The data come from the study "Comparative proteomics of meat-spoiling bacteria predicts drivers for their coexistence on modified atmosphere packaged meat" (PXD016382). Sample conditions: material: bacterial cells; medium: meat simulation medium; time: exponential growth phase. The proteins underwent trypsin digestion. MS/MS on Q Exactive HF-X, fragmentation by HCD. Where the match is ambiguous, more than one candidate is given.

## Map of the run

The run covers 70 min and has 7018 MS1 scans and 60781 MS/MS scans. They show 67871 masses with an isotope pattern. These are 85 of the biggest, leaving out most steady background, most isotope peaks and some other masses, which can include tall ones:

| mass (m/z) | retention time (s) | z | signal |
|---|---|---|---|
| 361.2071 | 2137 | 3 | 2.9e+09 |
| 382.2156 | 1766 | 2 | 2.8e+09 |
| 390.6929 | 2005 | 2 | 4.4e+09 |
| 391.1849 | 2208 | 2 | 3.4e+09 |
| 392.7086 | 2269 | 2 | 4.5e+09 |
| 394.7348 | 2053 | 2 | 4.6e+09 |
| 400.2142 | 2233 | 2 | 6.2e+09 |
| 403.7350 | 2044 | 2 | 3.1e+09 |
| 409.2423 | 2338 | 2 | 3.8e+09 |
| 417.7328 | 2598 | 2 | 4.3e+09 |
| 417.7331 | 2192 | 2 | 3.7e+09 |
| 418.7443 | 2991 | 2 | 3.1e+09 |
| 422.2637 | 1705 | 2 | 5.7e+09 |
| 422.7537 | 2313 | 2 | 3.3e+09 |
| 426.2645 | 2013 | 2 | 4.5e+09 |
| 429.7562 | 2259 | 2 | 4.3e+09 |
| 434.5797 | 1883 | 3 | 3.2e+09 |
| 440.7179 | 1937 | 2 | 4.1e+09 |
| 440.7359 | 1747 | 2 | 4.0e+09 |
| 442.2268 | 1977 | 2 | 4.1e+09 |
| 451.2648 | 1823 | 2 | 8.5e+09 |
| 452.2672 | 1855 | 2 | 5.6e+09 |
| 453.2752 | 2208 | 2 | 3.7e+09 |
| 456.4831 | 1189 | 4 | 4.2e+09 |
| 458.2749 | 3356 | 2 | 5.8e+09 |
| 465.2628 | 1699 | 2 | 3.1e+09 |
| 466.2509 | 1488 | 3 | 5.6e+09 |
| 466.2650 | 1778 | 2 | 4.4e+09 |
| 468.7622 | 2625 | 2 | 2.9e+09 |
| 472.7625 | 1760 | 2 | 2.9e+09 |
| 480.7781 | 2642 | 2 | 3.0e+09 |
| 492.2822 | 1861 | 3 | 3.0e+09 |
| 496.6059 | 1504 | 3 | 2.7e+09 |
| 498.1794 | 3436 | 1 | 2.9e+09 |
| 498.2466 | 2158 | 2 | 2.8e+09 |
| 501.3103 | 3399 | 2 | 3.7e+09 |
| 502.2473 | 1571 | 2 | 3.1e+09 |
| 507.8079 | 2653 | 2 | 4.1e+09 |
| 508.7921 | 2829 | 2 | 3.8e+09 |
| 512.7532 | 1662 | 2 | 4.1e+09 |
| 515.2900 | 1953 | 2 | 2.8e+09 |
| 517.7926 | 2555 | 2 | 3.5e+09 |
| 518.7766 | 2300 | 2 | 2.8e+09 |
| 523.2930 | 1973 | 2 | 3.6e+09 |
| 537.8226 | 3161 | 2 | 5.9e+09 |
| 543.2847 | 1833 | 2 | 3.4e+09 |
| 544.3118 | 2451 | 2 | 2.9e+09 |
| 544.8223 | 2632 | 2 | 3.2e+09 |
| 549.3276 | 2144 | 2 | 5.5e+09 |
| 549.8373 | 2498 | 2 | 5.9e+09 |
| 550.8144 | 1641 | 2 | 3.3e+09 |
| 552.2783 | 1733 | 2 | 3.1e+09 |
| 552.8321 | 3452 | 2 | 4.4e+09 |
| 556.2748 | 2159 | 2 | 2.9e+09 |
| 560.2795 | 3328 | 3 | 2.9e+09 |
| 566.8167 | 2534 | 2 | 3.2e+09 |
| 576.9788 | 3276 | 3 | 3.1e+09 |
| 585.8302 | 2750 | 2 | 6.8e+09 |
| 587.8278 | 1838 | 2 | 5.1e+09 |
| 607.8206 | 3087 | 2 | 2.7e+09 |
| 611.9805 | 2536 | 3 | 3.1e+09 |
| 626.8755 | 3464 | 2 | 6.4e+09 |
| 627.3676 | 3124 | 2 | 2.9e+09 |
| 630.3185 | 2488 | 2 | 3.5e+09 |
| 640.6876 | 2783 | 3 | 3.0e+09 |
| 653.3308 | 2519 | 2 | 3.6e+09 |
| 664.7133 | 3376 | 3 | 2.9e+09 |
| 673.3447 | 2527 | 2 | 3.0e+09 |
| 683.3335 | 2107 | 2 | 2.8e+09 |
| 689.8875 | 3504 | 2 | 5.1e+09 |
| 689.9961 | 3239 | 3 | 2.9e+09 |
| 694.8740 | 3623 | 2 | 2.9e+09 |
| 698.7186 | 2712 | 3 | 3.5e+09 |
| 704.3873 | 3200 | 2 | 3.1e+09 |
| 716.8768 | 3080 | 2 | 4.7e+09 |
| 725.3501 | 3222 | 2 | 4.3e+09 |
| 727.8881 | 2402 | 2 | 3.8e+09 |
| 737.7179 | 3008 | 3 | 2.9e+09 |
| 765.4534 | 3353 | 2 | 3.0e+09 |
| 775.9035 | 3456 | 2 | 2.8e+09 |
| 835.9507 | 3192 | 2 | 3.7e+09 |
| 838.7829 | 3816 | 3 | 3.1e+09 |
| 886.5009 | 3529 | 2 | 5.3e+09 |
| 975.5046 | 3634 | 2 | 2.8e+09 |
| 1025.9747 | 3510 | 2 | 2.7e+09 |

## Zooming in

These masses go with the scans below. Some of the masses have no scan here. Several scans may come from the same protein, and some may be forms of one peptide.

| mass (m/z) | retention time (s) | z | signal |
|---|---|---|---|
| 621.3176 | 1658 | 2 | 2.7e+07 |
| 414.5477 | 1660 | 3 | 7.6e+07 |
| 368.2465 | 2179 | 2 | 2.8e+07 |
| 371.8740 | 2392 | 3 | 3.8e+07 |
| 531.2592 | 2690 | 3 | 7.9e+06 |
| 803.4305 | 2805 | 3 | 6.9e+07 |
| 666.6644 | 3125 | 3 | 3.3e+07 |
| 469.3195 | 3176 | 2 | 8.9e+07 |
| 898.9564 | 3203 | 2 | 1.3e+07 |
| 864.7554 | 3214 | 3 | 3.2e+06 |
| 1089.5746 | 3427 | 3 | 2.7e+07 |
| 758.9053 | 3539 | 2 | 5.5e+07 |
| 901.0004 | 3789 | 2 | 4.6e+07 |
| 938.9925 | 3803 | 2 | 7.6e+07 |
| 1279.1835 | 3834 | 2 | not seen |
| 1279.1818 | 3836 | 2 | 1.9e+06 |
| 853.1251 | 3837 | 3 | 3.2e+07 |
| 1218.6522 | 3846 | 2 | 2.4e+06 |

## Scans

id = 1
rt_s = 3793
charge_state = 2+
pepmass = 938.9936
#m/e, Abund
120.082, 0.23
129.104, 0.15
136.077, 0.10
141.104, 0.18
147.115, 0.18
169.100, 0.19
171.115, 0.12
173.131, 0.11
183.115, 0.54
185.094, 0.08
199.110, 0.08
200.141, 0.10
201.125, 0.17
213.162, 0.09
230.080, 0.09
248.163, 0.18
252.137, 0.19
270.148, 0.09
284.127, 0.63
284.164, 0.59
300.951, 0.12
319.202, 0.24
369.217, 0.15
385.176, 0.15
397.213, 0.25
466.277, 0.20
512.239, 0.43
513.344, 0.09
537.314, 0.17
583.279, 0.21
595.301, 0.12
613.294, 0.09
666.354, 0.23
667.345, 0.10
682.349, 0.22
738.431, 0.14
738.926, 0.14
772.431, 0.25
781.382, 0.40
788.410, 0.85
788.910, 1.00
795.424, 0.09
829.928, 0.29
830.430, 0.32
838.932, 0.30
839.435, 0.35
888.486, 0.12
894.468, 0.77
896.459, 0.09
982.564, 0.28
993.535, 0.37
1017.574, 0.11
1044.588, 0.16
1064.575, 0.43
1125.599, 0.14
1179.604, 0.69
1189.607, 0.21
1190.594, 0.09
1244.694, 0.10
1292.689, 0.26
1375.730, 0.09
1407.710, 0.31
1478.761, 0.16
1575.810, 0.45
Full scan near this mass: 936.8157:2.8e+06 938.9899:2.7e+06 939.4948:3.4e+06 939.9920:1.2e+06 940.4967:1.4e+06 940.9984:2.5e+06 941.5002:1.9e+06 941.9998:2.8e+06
ID: VTTPADLDAVLDEAFATK (confidence 99%)
From: Acetolactate synthase AlsS (alsS, A0ABS7V238)
Matched peaks: 147.115 y1; 248.163 y2; 319.202 y3; 537.314 y5; 666.354 y6; 781.382 y7; 894.468 y8; 993.535 y9; 1064.575 y10; 1179.604 y11; 1292.689 y12; 1407.710 y13; 1478.761 y14; 1575.810 y15; 788.410 y15^2; 838.932 y16^2; 201.125 b2; 129.104 y1-H2O; 829.928 y16-H2O^2; 183.115 b2-H2O; 284.164 b3-H2O; 173.131 a2; 141.104 int(PA-CO); 169.100 int(PA); 171.115 int(AV); 199.110 int(TP); 213.162 int(VL); 252.137 int(TPA-H2O); 270.148 int(TPA); 284.127 int(PAD); 385.176 int(TPAD); 397.213 int(PADL); 512.239 int(PADLD); 583.279 int(PADLDA); 120.082 imm F; 788.910 y15^2 isotope; 830.430 y16-H2O^2 isotope; 839.435 y16^2 isotope

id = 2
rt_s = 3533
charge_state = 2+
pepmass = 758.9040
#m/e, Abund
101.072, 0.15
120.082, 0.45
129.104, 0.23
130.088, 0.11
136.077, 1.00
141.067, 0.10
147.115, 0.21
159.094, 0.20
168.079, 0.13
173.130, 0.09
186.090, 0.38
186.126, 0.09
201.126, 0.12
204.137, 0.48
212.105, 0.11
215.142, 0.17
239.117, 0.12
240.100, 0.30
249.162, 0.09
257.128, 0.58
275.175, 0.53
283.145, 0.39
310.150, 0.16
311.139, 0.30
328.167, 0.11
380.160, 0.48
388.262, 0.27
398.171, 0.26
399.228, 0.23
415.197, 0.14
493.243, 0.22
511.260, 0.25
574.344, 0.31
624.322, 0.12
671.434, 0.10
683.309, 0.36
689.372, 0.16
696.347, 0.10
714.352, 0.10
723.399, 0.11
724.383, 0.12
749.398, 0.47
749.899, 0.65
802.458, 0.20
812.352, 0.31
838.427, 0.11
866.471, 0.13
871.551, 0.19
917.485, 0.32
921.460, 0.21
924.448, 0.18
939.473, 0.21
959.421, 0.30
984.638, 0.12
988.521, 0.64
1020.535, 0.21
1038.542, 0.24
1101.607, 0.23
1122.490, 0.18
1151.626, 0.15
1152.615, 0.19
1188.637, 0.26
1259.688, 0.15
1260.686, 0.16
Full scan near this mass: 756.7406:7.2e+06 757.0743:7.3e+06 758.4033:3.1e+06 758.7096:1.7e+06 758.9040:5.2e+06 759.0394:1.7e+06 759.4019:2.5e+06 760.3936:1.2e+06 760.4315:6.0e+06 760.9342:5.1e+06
ID: QGAASLADLDWLAGK as its M+1 isotope (confidence 99%)
From: Acetolactate synthase AlsS (alsS, A0ABS7V238)
Matched peaks: 147.115 y1; 204.137 y2; 275.175 y3; 388.262 y4; 574.344 y5; 689.372 y6; 802.458 y7; 917.485 y8; 988.521 y9; 1101.607 y10; 1188.637 y11; 1259.688 y12; 186.090 b2; 257.128 b3; 328.167 b4; 415.197 b5; 714.352 b8; 129.104 y1-H2O; 130.088 y1-NH3; 186.126 y2-H2O; 168.079 b2-H2O; 239.117 b3-H2O; 240.100 b3-NH3; 311.139 b4-NH3; 398.171 b5-NH3; 511.260 b6-NH3; 696.347 b8-H2O; 924.448 b10-H2O; 101.072 a1; 749.398 p-H2O^2; 749.899 p-NH3^2; 173.130 int(SL-CO); 201.126 int(SL); 159.094 imm W; 1260.686 y12 isotope

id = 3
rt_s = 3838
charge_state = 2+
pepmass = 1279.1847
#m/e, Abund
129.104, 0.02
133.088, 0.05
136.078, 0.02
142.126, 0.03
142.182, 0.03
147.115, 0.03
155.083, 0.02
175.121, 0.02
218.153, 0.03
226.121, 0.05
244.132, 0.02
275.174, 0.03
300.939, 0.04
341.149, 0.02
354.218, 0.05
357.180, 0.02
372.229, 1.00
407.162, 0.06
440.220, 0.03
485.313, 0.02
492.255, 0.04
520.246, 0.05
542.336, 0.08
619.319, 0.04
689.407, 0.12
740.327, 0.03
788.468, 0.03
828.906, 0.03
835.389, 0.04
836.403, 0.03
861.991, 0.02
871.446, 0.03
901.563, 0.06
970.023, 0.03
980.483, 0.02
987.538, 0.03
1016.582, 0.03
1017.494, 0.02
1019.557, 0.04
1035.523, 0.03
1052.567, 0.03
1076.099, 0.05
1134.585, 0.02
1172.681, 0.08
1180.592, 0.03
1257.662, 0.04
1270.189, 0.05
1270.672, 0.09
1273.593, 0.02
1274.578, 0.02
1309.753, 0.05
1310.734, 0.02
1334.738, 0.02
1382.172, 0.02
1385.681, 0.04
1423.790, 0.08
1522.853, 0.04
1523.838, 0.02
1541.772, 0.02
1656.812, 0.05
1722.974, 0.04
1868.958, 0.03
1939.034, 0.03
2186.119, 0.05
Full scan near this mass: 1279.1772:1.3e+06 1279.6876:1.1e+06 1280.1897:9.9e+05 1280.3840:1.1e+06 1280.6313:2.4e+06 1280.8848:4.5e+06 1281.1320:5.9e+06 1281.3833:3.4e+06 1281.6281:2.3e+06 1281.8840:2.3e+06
ID: YGADIVTDSLVNHGVDLVFGIPGAK (confidence 99%)
From: Acetolactate synthase AlsS (alsS, A0ABS7V238)
Matched peaks: 147.115 y1; 218.153 y2; 275.174 y3; 372.229 y4; 485.313 y5; 542.336 y6; 689.407 y7; 788.468 y8; 901.563 y9; 1016.582 y10; 1172.681 y12; 1309.753 y13; 1423.790 y14; 1522.853 y15; 1722.974 y17; 861.991 y17^2; 1939.034 y19; 970.023 y19^2; 1019.557 y20^2; 1076.099 y21^2; 407.162 b4; 520.246 b5; 619.319 b6; 835.389 b8; 1035.523 b10; 1134.585 b11; 1385.681 b13; 1541.772 b15; 1656.812 b16; 828.906 b16^2; 1868.958 b18; 2186.119 b21; 129.104 y1-H2O; 354.218 y4-H2O; 1017.494 b10-H2O; 1270.189 p-H2O^2; 1270.672 p-NH3^2; 155.083 int(PG); 226.121 int(PGA); 357.180 int(GADI); 136.078 imm Y

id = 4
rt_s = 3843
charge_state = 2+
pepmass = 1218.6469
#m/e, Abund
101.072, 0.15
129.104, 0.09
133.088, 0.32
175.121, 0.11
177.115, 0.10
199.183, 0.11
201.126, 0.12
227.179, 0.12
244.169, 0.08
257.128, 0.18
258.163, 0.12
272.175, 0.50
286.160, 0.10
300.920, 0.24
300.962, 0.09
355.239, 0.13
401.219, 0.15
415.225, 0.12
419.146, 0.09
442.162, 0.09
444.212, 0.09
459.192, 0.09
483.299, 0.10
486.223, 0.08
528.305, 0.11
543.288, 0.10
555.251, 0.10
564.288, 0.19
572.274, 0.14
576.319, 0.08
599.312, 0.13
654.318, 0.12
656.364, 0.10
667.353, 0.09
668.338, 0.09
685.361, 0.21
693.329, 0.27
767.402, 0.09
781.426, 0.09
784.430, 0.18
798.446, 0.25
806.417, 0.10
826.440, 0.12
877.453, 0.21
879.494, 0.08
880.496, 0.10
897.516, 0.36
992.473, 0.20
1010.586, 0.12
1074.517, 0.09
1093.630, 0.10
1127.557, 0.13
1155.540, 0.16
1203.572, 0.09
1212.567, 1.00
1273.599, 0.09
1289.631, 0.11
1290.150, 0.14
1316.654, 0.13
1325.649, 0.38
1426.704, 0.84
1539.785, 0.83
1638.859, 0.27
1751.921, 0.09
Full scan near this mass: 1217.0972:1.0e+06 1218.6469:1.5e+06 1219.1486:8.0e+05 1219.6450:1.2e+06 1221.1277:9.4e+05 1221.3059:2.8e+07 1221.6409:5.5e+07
ID: LLQQSDLVITLGYDAIEYEPR (confidence 99%)
From: Acetolactate synthase AlsS (alsS, A0ABS7V238)
Matched peaks: 175.121 y1; 272.175 y2; 401.219 y3; 564.288 y4; 693.329 y5; 806.417 y6; 877.453 y7; 992.473 y8; 1155.540 y9; 1212.567 y10; 1325.649 y11; 1426.704 y12; 1539.785 y13; 1638.859 y14; 227.179 b2; 355.239 b3; 483.299 b4; 685.361 b6; 798.446 b7; 897.516 b8; 654.318 y11-H2O^2; 667.353 b6-H2O; 668.338 b6-NH3; 781.426 b7-NH3; 880.496 b8-NH3; 1093.630 b10-H2O; 199.183 a2; 257.128 int(QQ); 415.225 int(SDLV); 444.212 int(QSDL); 459.192 int(QQSD); 101.072 imm Q

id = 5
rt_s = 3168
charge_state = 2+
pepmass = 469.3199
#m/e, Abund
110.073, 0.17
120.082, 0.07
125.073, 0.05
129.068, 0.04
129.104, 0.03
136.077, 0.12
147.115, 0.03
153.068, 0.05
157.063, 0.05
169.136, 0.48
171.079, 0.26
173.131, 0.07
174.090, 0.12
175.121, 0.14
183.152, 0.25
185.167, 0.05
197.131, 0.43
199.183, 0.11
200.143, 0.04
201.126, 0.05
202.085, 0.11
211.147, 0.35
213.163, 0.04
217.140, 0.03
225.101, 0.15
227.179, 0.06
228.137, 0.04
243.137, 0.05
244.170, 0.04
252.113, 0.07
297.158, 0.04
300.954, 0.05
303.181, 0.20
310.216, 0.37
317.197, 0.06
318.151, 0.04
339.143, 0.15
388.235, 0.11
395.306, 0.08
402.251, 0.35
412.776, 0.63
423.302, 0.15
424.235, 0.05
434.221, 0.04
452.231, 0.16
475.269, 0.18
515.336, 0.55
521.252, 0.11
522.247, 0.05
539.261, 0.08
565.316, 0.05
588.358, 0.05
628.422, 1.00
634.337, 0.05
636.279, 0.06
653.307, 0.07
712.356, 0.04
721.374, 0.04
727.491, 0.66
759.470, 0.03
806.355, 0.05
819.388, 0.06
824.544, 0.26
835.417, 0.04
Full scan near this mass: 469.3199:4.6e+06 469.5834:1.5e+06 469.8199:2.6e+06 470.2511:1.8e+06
ID: LPVLLVGAR (confidence 99%)
From: Acetolactate synthase AlsS (alsS, A0ABS7V238)
Matched peaks: 175.121 y1; 303.181 y3; 402.251 y4; 515.336 y5; 628.422 y6; 727.491 y7; 824.544 y8; 412.776 y8^2; 211.147 b2; 310.216 b3; 423.302 b4; 183.152 a2; 395.306 a4; 129.068 int(GA); 169.136 int(PV-CO); 185.167 int(VL-CO); 197.131 int(PV); 199.183 int(LL-CO); 213.163 int(VL); 227.179 int(LL); 228.137 int(VGA)

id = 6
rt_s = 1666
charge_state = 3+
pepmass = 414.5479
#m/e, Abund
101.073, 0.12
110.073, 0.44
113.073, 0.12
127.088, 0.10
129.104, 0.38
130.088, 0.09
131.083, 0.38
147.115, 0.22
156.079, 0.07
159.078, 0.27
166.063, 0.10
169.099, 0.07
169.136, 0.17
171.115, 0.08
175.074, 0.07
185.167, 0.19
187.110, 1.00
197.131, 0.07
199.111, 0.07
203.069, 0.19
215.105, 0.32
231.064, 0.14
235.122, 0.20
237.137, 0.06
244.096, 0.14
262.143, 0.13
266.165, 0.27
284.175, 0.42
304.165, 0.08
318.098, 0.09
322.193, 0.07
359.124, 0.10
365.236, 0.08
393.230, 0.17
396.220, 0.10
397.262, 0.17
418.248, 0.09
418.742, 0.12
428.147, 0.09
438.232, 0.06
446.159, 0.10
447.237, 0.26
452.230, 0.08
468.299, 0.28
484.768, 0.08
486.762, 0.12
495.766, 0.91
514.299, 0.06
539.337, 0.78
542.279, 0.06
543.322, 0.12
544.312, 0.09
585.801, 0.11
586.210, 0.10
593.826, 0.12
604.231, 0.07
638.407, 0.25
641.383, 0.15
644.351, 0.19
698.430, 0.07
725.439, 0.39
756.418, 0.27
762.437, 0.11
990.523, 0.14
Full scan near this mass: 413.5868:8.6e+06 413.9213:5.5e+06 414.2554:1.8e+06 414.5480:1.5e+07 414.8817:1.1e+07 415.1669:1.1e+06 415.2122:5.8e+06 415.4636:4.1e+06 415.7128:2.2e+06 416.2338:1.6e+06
ID: ASDDQSVAALHK (confidence 99%)
From: Acetolactate synthase AlsS (alsS, A0ABS7V238)
Matched peaks: 147.115 y1; 284.175 y2; 397.262 y3; 468.299 y4; 539.337 y5; 638.407 y6; 725.439 y7; 484.768 y9^2; 542.279 y10^2; 585.801 y11^2; 159.078 b2; 604.231 b6; 129.104 y1-H2O; 130.088 y1-NH3; 266.165 y2-H2O; 418.248 y8-H2O^2; 418.742 y8-NH3^2; 131.083 a2; 318.098 int(SDD); 322.193 int(ALH); 359.124 int(DDQ); 393.230 int(AALH); 446.159 int(SDDQ); 101.073 imm Q; 110.073 imm H

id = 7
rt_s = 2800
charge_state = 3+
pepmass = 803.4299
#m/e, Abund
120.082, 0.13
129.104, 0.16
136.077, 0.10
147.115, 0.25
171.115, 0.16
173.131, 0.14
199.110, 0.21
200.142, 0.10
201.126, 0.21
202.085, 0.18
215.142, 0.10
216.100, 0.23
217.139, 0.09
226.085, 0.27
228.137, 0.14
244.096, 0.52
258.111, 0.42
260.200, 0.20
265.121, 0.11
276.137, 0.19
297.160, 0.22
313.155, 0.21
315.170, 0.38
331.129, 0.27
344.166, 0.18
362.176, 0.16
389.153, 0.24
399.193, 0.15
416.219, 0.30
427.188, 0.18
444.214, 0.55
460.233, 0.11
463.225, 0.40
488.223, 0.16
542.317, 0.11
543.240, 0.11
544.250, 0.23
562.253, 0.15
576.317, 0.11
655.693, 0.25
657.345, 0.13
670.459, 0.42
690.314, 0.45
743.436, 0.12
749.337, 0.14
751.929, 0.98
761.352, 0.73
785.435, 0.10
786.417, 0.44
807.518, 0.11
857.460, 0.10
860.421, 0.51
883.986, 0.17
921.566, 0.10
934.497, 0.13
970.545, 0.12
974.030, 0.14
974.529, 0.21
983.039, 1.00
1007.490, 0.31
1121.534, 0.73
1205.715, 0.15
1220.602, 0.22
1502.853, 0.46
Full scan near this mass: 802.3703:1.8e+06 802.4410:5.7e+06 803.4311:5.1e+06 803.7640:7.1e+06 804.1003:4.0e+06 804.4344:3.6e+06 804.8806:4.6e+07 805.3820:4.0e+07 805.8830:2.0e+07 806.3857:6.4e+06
ID: LSNEPTYTPAEGNLNHPLTVIK (confidence 99%)
From: Acetolactate synthase AlsS (alsS, A0ABS7V238)
Matched peaks: 147.115 y1; 260.200 y2; 670.459 y6; 807.518 y7; 921.566 y8; 1205.715 y11; 1502.853 y14; 751.929 y14^2; 883.986 y16^2; 983.039 y18^2; 201.126 b2; 315.170 b3; 444.214 b4; 129.104 y1-H2O; 974.030 y18-H2O^2; 974.529 y18-NH3^2; 297.160 b3-H2O; 427.188 b4-NH3; 173.131 a2; 416.219 a4; 258.111 int(AEG); 331.129 int(SNE); 344.166 int(PTY-H2O); 362.176 int(PTY); 399.193 int(TPAE); 463.225 int(PTYT); 136.077 imm Y

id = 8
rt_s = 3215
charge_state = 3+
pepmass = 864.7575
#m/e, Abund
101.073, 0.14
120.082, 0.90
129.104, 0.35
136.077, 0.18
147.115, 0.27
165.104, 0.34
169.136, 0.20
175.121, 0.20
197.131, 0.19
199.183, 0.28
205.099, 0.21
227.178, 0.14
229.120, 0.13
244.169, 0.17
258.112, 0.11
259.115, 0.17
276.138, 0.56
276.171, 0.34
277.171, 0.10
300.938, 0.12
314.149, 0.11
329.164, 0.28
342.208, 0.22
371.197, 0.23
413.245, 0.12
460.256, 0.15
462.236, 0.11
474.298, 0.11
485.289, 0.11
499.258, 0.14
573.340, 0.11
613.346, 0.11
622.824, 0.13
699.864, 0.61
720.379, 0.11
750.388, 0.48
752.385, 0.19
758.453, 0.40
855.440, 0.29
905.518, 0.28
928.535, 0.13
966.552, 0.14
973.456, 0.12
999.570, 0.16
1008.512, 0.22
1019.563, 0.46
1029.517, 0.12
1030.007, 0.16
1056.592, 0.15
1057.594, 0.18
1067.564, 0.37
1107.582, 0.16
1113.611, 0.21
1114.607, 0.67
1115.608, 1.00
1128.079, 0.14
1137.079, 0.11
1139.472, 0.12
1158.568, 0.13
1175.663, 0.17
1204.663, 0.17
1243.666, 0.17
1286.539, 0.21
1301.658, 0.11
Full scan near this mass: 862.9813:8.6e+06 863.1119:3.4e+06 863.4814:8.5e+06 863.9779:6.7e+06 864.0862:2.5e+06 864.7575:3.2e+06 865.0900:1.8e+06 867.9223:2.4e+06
ID: FQEEMKYN[+0.9840]GESAGVNFGNIDLVK as its M+2 isotope (confidence 85%); FQEEMKYNGESAGVNFGNIDLVK as its M+3 isotope (confidence 5%)
From: Acetolactate synthase AlsS (alsS, A0ABS7V238)
Matched peaks (first sequence): 147.115 y1; 474.298 y4; 758.453 y7; 905.518 y8; 1019.563 y9; 1175.663 y11; 276.138 b2; 129.104 y1-H2O; 342.208 y6-H2O^2; 259.115 b2-NH3; 101.073 imm Q; 120.082 imm F; 136.077 imm Y

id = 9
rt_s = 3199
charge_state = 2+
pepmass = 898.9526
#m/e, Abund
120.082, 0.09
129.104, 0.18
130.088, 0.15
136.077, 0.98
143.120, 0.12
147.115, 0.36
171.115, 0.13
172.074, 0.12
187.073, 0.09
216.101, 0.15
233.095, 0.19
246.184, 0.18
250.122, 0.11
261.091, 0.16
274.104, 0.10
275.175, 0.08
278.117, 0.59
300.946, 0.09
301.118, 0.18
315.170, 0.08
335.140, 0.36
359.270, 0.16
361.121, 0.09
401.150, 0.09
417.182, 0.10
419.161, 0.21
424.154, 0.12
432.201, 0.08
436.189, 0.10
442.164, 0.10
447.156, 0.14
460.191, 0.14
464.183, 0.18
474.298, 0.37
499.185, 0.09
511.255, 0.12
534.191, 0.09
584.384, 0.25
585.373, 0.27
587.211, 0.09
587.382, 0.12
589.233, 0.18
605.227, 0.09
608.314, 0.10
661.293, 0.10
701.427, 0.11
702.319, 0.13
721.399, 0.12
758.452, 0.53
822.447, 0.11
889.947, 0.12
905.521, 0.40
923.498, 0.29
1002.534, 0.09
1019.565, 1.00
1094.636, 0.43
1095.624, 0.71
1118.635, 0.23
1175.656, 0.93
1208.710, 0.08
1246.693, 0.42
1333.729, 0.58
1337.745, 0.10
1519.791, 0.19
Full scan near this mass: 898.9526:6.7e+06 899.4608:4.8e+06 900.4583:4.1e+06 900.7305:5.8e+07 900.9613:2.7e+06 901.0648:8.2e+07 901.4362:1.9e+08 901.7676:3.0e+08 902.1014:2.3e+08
ID: YNGESAGVNFGNIDLVK (confidence 99%)
From: Acetolactate synthase AlsS (alsS, A0ABS7V238)
Matched peaks: 147.115 y1; 246.184 y2; 359.270 y3; 474.298 y4; 587.382 y5; 701.427 y6; 758.452 y7; 905.521 y8; 1019.565 y9; 1118.635 y10; 1175.656 y11; 1246.693 y12; 1333.729 y13; 1519.791 y15; 278.117 b2; 335.140 b3; 464.183 b4; 129.104 y1-H2O; 130.088 y1-NH3; 1002.534 y9-NH3; 261.091 b2-NH3; 447.156 b4-NH3; 534.191 b5-NH3; 605.227 b6-NH3; 250.122 a2; 436.189 a4; 889.947 p-H2O^2; 172.074 int(NG); 187.073 int(GE); 216.101 int(SAG); 301.118 int(NGE); 315.170 int(SAGV); 120.082 imm F; 136.077 imm Y

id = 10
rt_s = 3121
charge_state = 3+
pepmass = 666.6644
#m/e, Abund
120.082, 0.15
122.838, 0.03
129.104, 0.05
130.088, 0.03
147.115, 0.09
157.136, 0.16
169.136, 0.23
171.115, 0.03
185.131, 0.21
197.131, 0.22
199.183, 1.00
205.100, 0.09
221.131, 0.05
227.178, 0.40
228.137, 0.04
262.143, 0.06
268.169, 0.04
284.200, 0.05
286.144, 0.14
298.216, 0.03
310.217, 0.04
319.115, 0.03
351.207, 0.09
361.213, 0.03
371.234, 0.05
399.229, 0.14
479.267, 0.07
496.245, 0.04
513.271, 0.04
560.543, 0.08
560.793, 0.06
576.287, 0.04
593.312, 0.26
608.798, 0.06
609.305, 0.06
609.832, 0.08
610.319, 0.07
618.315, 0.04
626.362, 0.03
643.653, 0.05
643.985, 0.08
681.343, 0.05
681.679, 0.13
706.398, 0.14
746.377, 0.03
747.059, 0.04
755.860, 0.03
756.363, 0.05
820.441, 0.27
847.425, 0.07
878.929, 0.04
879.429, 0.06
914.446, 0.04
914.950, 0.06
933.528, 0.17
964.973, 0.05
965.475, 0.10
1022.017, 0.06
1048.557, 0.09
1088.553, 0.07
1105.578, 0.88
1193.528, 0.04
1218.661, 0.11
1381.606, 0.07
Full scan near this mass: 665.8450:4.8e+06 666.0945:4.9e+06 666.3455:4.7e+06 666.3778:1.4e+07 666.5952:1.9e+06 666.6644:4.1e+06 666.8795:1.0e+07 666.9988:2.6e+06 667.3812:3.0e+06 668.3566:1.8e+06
ID: unknown

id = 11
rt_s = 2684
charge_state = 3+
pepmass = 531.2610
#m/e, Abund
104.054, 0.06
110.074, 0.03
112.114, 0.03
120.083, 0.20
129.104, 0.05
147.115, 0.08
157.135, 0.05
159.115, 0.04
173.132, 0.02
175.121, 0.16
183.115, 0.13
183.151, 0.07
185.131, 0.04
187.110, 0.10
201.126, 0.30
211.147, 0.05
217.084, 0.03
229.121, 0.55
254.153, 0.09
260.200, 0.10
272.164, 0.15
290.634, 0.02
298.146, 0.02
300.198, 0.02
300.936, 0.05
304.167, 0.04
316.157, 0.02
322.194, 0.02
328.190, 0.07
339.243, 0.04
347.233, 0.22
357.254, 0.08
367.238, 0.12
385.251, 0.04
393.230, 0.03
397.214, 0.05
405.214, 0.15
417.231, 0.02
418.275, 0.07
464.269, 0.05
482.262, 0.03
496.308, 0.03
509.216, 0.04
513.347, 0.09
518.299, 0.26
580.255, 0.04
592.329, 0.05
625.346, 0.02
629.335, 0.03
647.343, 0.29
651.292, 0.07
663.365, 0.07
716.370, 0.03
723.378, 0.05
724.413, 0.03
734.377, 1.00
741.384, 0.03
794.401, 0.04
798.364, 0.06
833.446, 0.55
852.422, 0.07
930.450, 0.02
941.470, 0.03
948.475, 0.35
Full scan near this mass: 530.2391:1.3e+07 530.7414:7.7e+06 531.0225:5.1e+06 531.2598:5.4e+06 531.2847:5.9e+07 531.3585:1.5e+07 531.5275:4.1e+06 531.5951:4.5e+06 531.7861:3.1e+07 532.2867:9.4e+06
ID: HEQNAAFMAQAFAR (confidence 90%)
From: Acetolactate synthase AlsS (alsS, A0ABS7V238)
Matched peaks: 175.121 y1; 393.230 y3; 464.269 y4; 592.329 y5; 663.365 y6; 794.401 y7; 941.470 y8; 509.216 b4; 580.255 b5; 290.634 b5^2; 651.292 b6; 798.364 b7; 104.054 imm M; 110.074 imm H; 120.083 imm F
Probably mixed in: LDVSELTER, charge 2, m/z 531.28; its peaks: 229.121 b2; 304.167 y2; 328.190 b3; 405.214 y3; 518.299 y4; 647.343 y5; 734.377 y6; 833.446 y7; 948.475 y8

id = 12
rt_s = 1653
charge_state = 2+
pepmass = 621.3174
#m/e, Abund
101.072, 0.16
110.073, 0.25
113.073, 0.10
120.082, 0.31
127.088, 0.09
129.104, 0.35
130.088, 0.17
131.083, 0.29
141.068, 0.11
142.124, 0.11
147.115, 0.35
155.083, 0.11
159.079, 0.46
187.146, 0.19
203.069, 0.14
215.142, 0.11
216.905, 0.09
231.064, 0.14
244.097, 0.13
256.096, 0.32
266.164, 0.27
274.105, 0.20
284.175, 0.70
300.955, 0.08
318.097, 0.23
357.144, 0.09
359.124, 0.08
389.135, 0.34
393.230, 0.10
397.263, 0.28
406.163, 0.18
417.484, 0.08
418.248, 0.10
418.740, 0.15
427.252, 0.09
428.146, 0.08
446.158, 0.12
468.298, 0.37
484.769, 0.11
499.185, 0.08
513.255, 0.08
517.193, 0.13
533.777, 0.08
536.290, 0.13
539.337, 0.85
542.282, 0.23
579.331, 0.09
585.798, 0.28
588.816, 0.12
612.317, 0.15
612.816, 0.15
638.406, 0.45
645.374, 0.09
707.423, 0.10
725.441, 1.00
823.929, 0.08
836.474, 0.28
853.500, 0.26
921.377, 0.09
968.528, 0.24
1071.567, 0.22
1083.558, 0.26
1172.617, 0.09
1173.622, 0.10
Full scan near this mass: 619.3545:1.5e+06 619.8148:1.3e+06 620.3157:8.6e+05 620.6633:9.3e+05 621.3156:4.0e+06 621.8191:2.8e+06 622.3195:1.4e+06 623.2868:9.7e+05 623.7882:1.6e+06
Same neutral mass as scan 6, at another charge and at about the same time. The peaks in common include scan 6's y3, y4, y5, y6, y7, y9^2, y10^2 and y11^2.
ID: ASDDQSVAALHK (confidence 99%)
From: Acetolactate synthase AlsS (alsS, A0ABS7V238)
Matched peaks: 147.115 y1; 284.175 y2; 397.263 y3; 468.298 y4; 539.337 y5; 638.406 y6; 725.441 y7; 853.500 y8; 427.252 y8^2; 968.528 y9; 484.769 y9^2; 1083.558 y10; 542.282 y10^2; 585.798 y11^2; 159.079 b2; 274.105 b3; 389.135 b4; 517.193 b5; 129.104 y1-H2O; 130.088 y1-NH3; 266.164 y2-H2O; 707.423 y7-H2O; 836.474 y8-NH3; 418.248 y8-H2O^2; 418.740 y8-NH3^2; 141.068 b2-H2O; 256.096 b3-H2O; 499.185 b5-H2O; 131.083 a2; 612.317 p-H2O^2; 203.069 int(SD); 231.064 int(DD); 244.097 int(DQ); 318.097 int(SDD); 359.124 int(DDQ); 393.230 int(AALH); 446.158 int(SDDQ); 101.072 imm Q; 110.073 imm H; 612.816 p-H2O^2 isotope

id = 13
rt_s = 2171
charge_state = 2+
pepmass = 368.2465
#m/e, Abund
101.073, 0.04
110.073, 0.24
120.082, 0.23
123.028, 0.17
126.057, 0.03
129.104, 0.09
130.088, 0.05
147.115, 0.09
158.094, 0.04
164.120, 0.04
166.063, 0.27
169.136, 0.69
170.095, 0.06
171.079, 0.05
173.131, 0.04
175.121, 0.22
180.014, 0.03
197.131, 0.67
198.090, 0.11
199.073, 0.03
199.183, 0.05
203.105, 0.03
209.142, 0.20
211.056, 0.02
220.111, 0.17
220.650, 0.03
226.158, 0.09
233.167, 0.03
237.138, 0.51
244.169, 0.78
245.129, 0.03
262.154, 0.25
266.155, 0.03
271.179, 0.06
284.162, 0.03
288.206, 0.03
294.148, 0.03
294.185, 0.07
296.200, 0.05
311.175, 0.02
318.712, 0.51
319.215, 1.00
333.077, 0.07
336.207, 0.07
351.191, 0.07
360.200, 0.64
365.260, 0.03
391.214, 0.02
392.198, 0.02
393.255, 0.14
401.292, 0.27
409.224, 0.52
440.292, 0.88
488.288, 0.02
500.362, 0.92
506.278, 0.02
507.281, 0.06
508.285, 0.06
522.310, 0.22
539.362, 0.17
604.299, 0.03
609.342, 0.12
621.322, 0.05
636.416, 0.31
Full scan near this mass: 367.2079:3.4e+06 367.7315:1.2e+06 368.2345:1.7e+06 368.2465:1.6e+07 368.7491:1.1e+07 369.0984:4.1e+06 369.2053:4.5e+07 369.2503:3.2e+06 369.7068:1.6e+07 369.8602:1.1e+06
ID: unknown

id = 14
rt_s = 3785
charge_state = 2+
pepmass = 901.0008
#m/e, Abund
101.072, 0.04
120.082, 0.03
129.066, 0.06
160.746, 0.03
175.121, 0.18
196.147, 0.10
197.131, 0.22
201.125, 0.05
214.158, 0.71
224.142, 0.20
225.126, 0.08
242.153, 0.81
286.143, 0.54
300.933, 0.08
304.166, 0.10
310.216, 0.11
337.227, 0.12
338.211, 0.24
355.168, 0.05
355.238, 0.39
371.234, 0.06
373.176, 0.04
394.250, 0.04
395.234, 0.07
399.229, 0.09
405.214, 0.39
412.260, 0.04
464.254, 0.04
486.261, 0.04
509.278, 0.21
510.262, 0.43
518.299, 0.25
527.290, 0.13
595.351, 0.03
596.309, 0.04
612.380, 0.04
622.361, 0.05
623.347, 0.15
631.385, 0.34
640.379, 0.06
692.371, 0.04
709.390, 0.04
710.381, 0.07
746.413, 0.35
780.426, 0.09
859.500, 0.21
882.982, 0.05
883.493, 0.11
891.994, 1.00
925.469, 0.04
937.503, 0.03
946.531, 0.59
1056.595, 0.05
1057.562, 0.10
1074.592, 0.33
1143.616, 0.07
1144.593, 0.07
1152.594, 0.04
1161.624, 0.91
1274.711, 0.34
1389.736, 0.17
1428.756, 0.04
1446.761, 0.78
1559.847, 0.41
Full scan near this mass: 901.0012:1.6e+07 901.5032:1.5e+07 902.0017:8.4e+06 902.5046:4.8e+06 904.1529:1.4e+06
ID: QLIGDLSQSIDLLTER (confidence 99%)
From: Acetolactate synthase AlsS (alsS, A0ABS7V238)
Matched peaks: 175.121 y1; 304.166 y2; 405.214 y3; 518.299 y4; 631.385 y5; 746.413 y6; 859.500 y7; 946.531 y8; 1074.592 y9; 1161.624 y10; 1274.711 y11; 1389.736 y12; 1446.761 y13; 1559.847 y14; 780.426 y14^2; 242.153 b2; 355.238 b3; 412.260 b4; 527.290 b5; 640.379 b6; 1057.562 y9-NH3; 1143.616 y10-H2O; 1144.593 y10-NH3; 1428.756 y13-H2O; 224.142 b2-H2O; 225.126 b2-NH3; 337.227 b3-H2O; 338.211 b3-NH3; 394.250 b4-H2O; 395.234 b4-NH3; 509.278 b5-H2O; 510.262 b5-NH3; 622.361 b6-H2O; 623.347 b6-NH3; 709.390 b7-H2O; 710.381 b7-NH3; 925.469 b9-NH3; 1152.594 b11-H2O; 101.072 a1; 214.158 a2; 612.380 a6; 891.994 p-H2O^2; 201.125 int(LS); 286.143 int(IGD); 373.176 int(GDLS); 399.229 int(LIGD)

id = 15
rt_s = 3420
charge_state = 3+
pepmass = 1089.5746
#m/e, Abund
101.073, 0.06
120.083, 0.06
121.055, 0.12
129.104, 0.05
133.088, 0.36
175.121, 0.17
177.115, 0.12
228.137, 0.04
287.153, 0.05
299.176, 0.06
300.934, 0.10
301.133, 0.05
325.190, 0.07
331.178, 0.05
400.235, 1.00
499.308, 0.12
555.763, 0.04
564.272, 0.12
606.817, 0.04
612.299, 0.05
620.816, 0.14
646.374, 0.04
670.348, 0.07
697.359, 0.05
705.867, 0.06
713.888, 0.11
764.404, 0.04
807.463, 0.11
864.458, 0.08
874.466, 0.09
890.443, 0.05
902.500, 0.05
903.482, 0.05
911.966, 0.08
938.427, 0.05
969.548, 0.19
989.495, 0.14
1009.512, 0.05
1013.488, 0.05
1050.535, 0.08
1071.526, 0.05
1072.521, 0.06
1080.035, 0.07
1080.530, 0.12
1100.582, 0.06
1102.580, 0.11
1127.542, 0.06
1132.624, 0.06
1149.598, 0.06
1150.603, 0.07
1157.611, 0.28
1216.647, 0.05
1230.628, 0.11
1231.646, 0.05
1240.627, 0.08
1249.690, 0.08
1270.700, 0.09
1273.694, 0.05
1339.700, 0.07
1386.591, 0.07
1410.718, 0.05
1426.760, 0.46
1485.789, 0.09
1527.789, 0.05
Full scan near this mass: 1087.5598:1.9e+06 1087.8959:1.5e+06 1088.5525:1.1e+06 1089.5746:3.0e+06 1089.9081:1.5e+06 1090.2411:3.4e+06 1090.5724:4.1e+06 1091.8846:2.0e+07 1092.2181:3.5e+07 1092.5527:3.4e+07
ID: NWNKENNLNIVALDTTPVQIDNNFVPQR (confidence 99%)
From: Acetolactate synthase AlsS (alsS, A0ABS7V238)
Matched peaks: 175.121 y1; 400.235 y3; 499.308 y4; 646.374 y5; 874.466 y7; 989.495 y8; 1102.580 y9; 1230.628 y10; 1426.760 y12; 713.888 y12^2; 1527.789 y13; 764.404 y13^2; 301.133 b2; 1013.488 b8; 1127.542 b9; 564.272 b9^2; 1240.627 b10; 620.816 b10^2; 1339.700 b11; 670.348 b11^2; 1410.718 b12; 705.867 b12^2; 606.817 y10-H2O^2; 555.763 b9-NH3^2; 612.299 b10-NH3^2; 697.359 b12-NH3^2; 911.966 b16-H2O^2; 228.137 int(NL); 325.190 int(PVQ); 101.073 imm Q; 120.083 imm F

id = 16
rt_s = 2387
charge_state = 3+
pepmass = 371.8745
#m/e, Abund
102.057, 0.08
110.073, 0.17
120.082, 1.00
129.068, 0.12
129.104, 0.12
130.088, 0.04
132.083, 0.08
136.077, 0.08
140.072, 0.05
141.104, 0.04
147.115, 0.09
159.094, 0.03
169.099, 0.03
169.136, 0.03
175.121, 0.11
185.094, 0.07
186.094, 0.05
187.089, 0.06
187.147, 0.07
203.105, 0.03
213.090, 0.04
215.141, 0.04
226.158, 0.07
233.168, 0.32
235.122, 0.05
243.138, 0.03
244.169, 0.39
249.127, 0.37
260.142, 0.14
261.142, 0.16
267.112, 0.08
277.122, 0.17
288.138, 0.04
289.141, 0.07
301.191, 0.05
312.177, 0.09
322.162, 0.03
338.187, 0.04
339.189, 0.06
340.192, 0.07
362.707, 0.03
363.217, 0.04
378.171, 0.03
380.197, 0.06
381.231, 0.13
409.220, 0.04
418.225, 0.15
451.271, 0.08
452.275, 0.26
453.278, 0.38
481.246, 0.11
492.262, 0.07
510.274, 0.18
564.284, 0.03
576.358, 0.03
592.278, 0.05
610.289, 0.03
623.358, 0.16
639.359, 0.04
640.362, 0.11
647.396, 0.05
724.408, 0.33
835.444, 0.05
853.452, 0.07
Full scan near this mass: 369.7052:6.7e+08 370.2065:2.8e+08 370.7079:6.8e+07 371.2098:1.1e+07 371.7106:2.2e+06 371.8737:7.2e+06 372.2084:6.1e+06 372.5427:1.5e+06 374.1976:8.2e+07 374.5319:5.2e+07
ID: LFETLEHPK (confidence 99%)
From: Acetolactate synthase AlsS (alsS, A0ABS7V238)
Matched peaks: 147.115 y1; 244.169 y2; 381.231 y3; 510.274 y4; 623.358 y5; 724.408 y6; 362.707 y6^2; 853.452 y7; 129.104 y1-H2O; 130.088 y1-NH3; 226.158 y2-H2O; 363.217 y3-H2O; 492.262 y4-H2O; 835.444 y7-H2O; 418.225 y7-H2O^2; 233.168 a2; 187.147 int(TL-CO); 215.141 int(TL); 235.122 int(HP); 243.138 int(LE); 249.127 int(FE-CO); 267.112 int(EH); 277.122 int(FE); 378.171 int(FET); 380.197 int(LEH); 481.246 int(TLEH); 102.057 imm E; 110.073 imm H; 120.082 imm F

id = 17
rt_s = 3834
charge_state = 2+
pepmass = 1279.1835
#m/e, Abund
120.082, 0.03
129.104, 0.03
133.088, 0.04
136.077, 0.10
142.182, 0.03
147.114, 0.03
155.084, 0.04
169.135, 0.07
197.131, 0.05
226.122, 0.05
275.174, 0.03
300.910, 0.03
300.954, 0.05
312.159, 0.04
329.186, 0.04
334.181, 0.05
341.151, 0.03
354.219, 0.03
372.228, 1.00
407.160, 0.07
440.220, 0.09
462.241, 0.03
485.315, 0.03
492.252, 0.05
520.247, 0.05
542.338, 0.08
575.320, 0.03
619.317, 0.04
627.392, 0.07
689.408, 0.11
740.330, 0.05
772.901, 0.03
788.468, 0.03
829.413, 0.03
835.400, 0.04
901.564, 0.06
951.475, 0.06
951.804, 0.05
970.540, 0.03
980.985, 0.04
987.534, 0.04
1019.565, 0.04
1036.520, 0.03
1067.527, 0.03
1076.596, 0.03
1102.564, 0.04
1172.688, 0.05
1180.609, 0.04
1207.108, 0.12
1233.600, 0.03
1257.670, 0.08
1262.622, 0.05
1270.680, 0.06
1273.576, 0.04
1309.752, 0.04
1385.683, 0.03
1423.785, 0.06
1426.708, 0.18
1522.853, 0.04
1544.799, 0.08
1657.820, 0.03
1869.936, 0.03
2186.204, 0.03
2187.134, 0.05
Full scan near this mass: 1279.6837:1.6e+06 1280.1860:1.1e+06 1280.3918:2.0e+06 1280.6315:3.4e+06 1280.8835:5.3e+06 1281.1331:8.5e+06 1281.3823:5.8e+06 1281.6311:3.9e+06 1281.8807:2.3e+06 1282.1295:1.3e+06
The same precursor as scan 3 and at about the same time. Recurring here: that scan's y7, y8, y9, y12, y13, y14, y15 and y20^2.
ID: YGADIVTDSLVNHGVDLVFGIPGAK (confidence 99%)
From: Acetolactate synthase AlsS (alsS, A0ABS7V238)
Matched peaks: 147.114 y1; 275.174 y3; 372.228 y4; 485.315 y5; 542.338 y6; 689.408 y7; 788.468 y8; 901.564 y9; 1172.688 y12; 1309.752 y13; 1423.785 y14; 1522.853 y15; 1019.565 y20^2; 407.160 b4; 520.247 b5; 619.317 b6; 835.400 b8; 1385.683 b13; 129.104 y1-H2O; 354.219 y4-H2O; 492.252 a5; 1270.680 p-NH3^2; 155.084 int(PG); 226.122 int(PGA); 120.082 imm F; 136.077 imm Y

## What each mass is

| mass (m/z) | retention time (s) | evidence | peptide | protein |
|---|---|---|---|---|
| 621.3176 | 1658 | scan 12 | ASDDQSVAALHK | alsS |
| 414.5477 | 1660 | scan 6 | ASDDQSVAALHK | alsS |
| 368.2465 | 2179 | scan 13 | unknown | - |
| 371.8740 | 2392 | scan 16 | LFETLEHPK | alsS |
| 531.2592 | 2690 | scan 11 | HEQNAAFMAQAFAR | alsS |
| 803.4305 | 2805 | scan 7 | LSNEPTYTPAEGNLNHPLTVIK | alsS |
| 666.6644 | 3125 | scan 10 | unknown | - |
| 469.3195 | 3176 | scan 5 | LPVLLVGAR | alsS |
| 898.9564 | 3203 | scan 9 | YNGESAGVNFGNIDLVK | alsS |
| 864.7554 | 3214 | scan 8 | FQEEMKYN[+0.9840]GESAGVNFGNIDLVK as its M+2 isotope | alsS |
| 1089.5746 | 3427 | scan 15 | NWNKENNLNIVALDTTPVQIDNNFVPQR | alsS |
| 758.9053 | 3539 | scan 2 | QGAASLADLDWLAGK as its M+1 isotope | alsS |
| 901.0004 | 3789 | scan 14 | QLIGDLSQSIDLLTER | alsS |
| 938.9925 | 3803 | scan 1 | VTTPADLDAVLDEAFATK | alsS |
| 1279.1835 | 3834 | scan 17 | YGADIVTDSLVNHGVDLVFGIPGAK | alsS |
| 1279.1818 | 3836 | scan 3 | YGADIVTDSLVNHGVDLVFGIPGAK | alsS |
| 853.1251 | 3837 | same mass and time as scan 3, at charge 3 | YGADIVTDSLVNHGVDLVFGIPGAK | alsS |
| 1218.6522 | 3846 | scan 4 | LLQQSDLVITLGYDAIEYEPR | alsS |

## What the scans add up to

- Scans 1, 2, 3, 4, 5, 6, 7, 8, 9, 11, 12, 14, 15, 16 and 17: 13 peptides of Acetolactate synthase AlsS (alsS, A0ABS7V238). These scans cover residues 6-30, 34-42, 55-68, 188-202, 208-228, 271-335, 358-379, 484-506 and 518-535 of its 561 residues.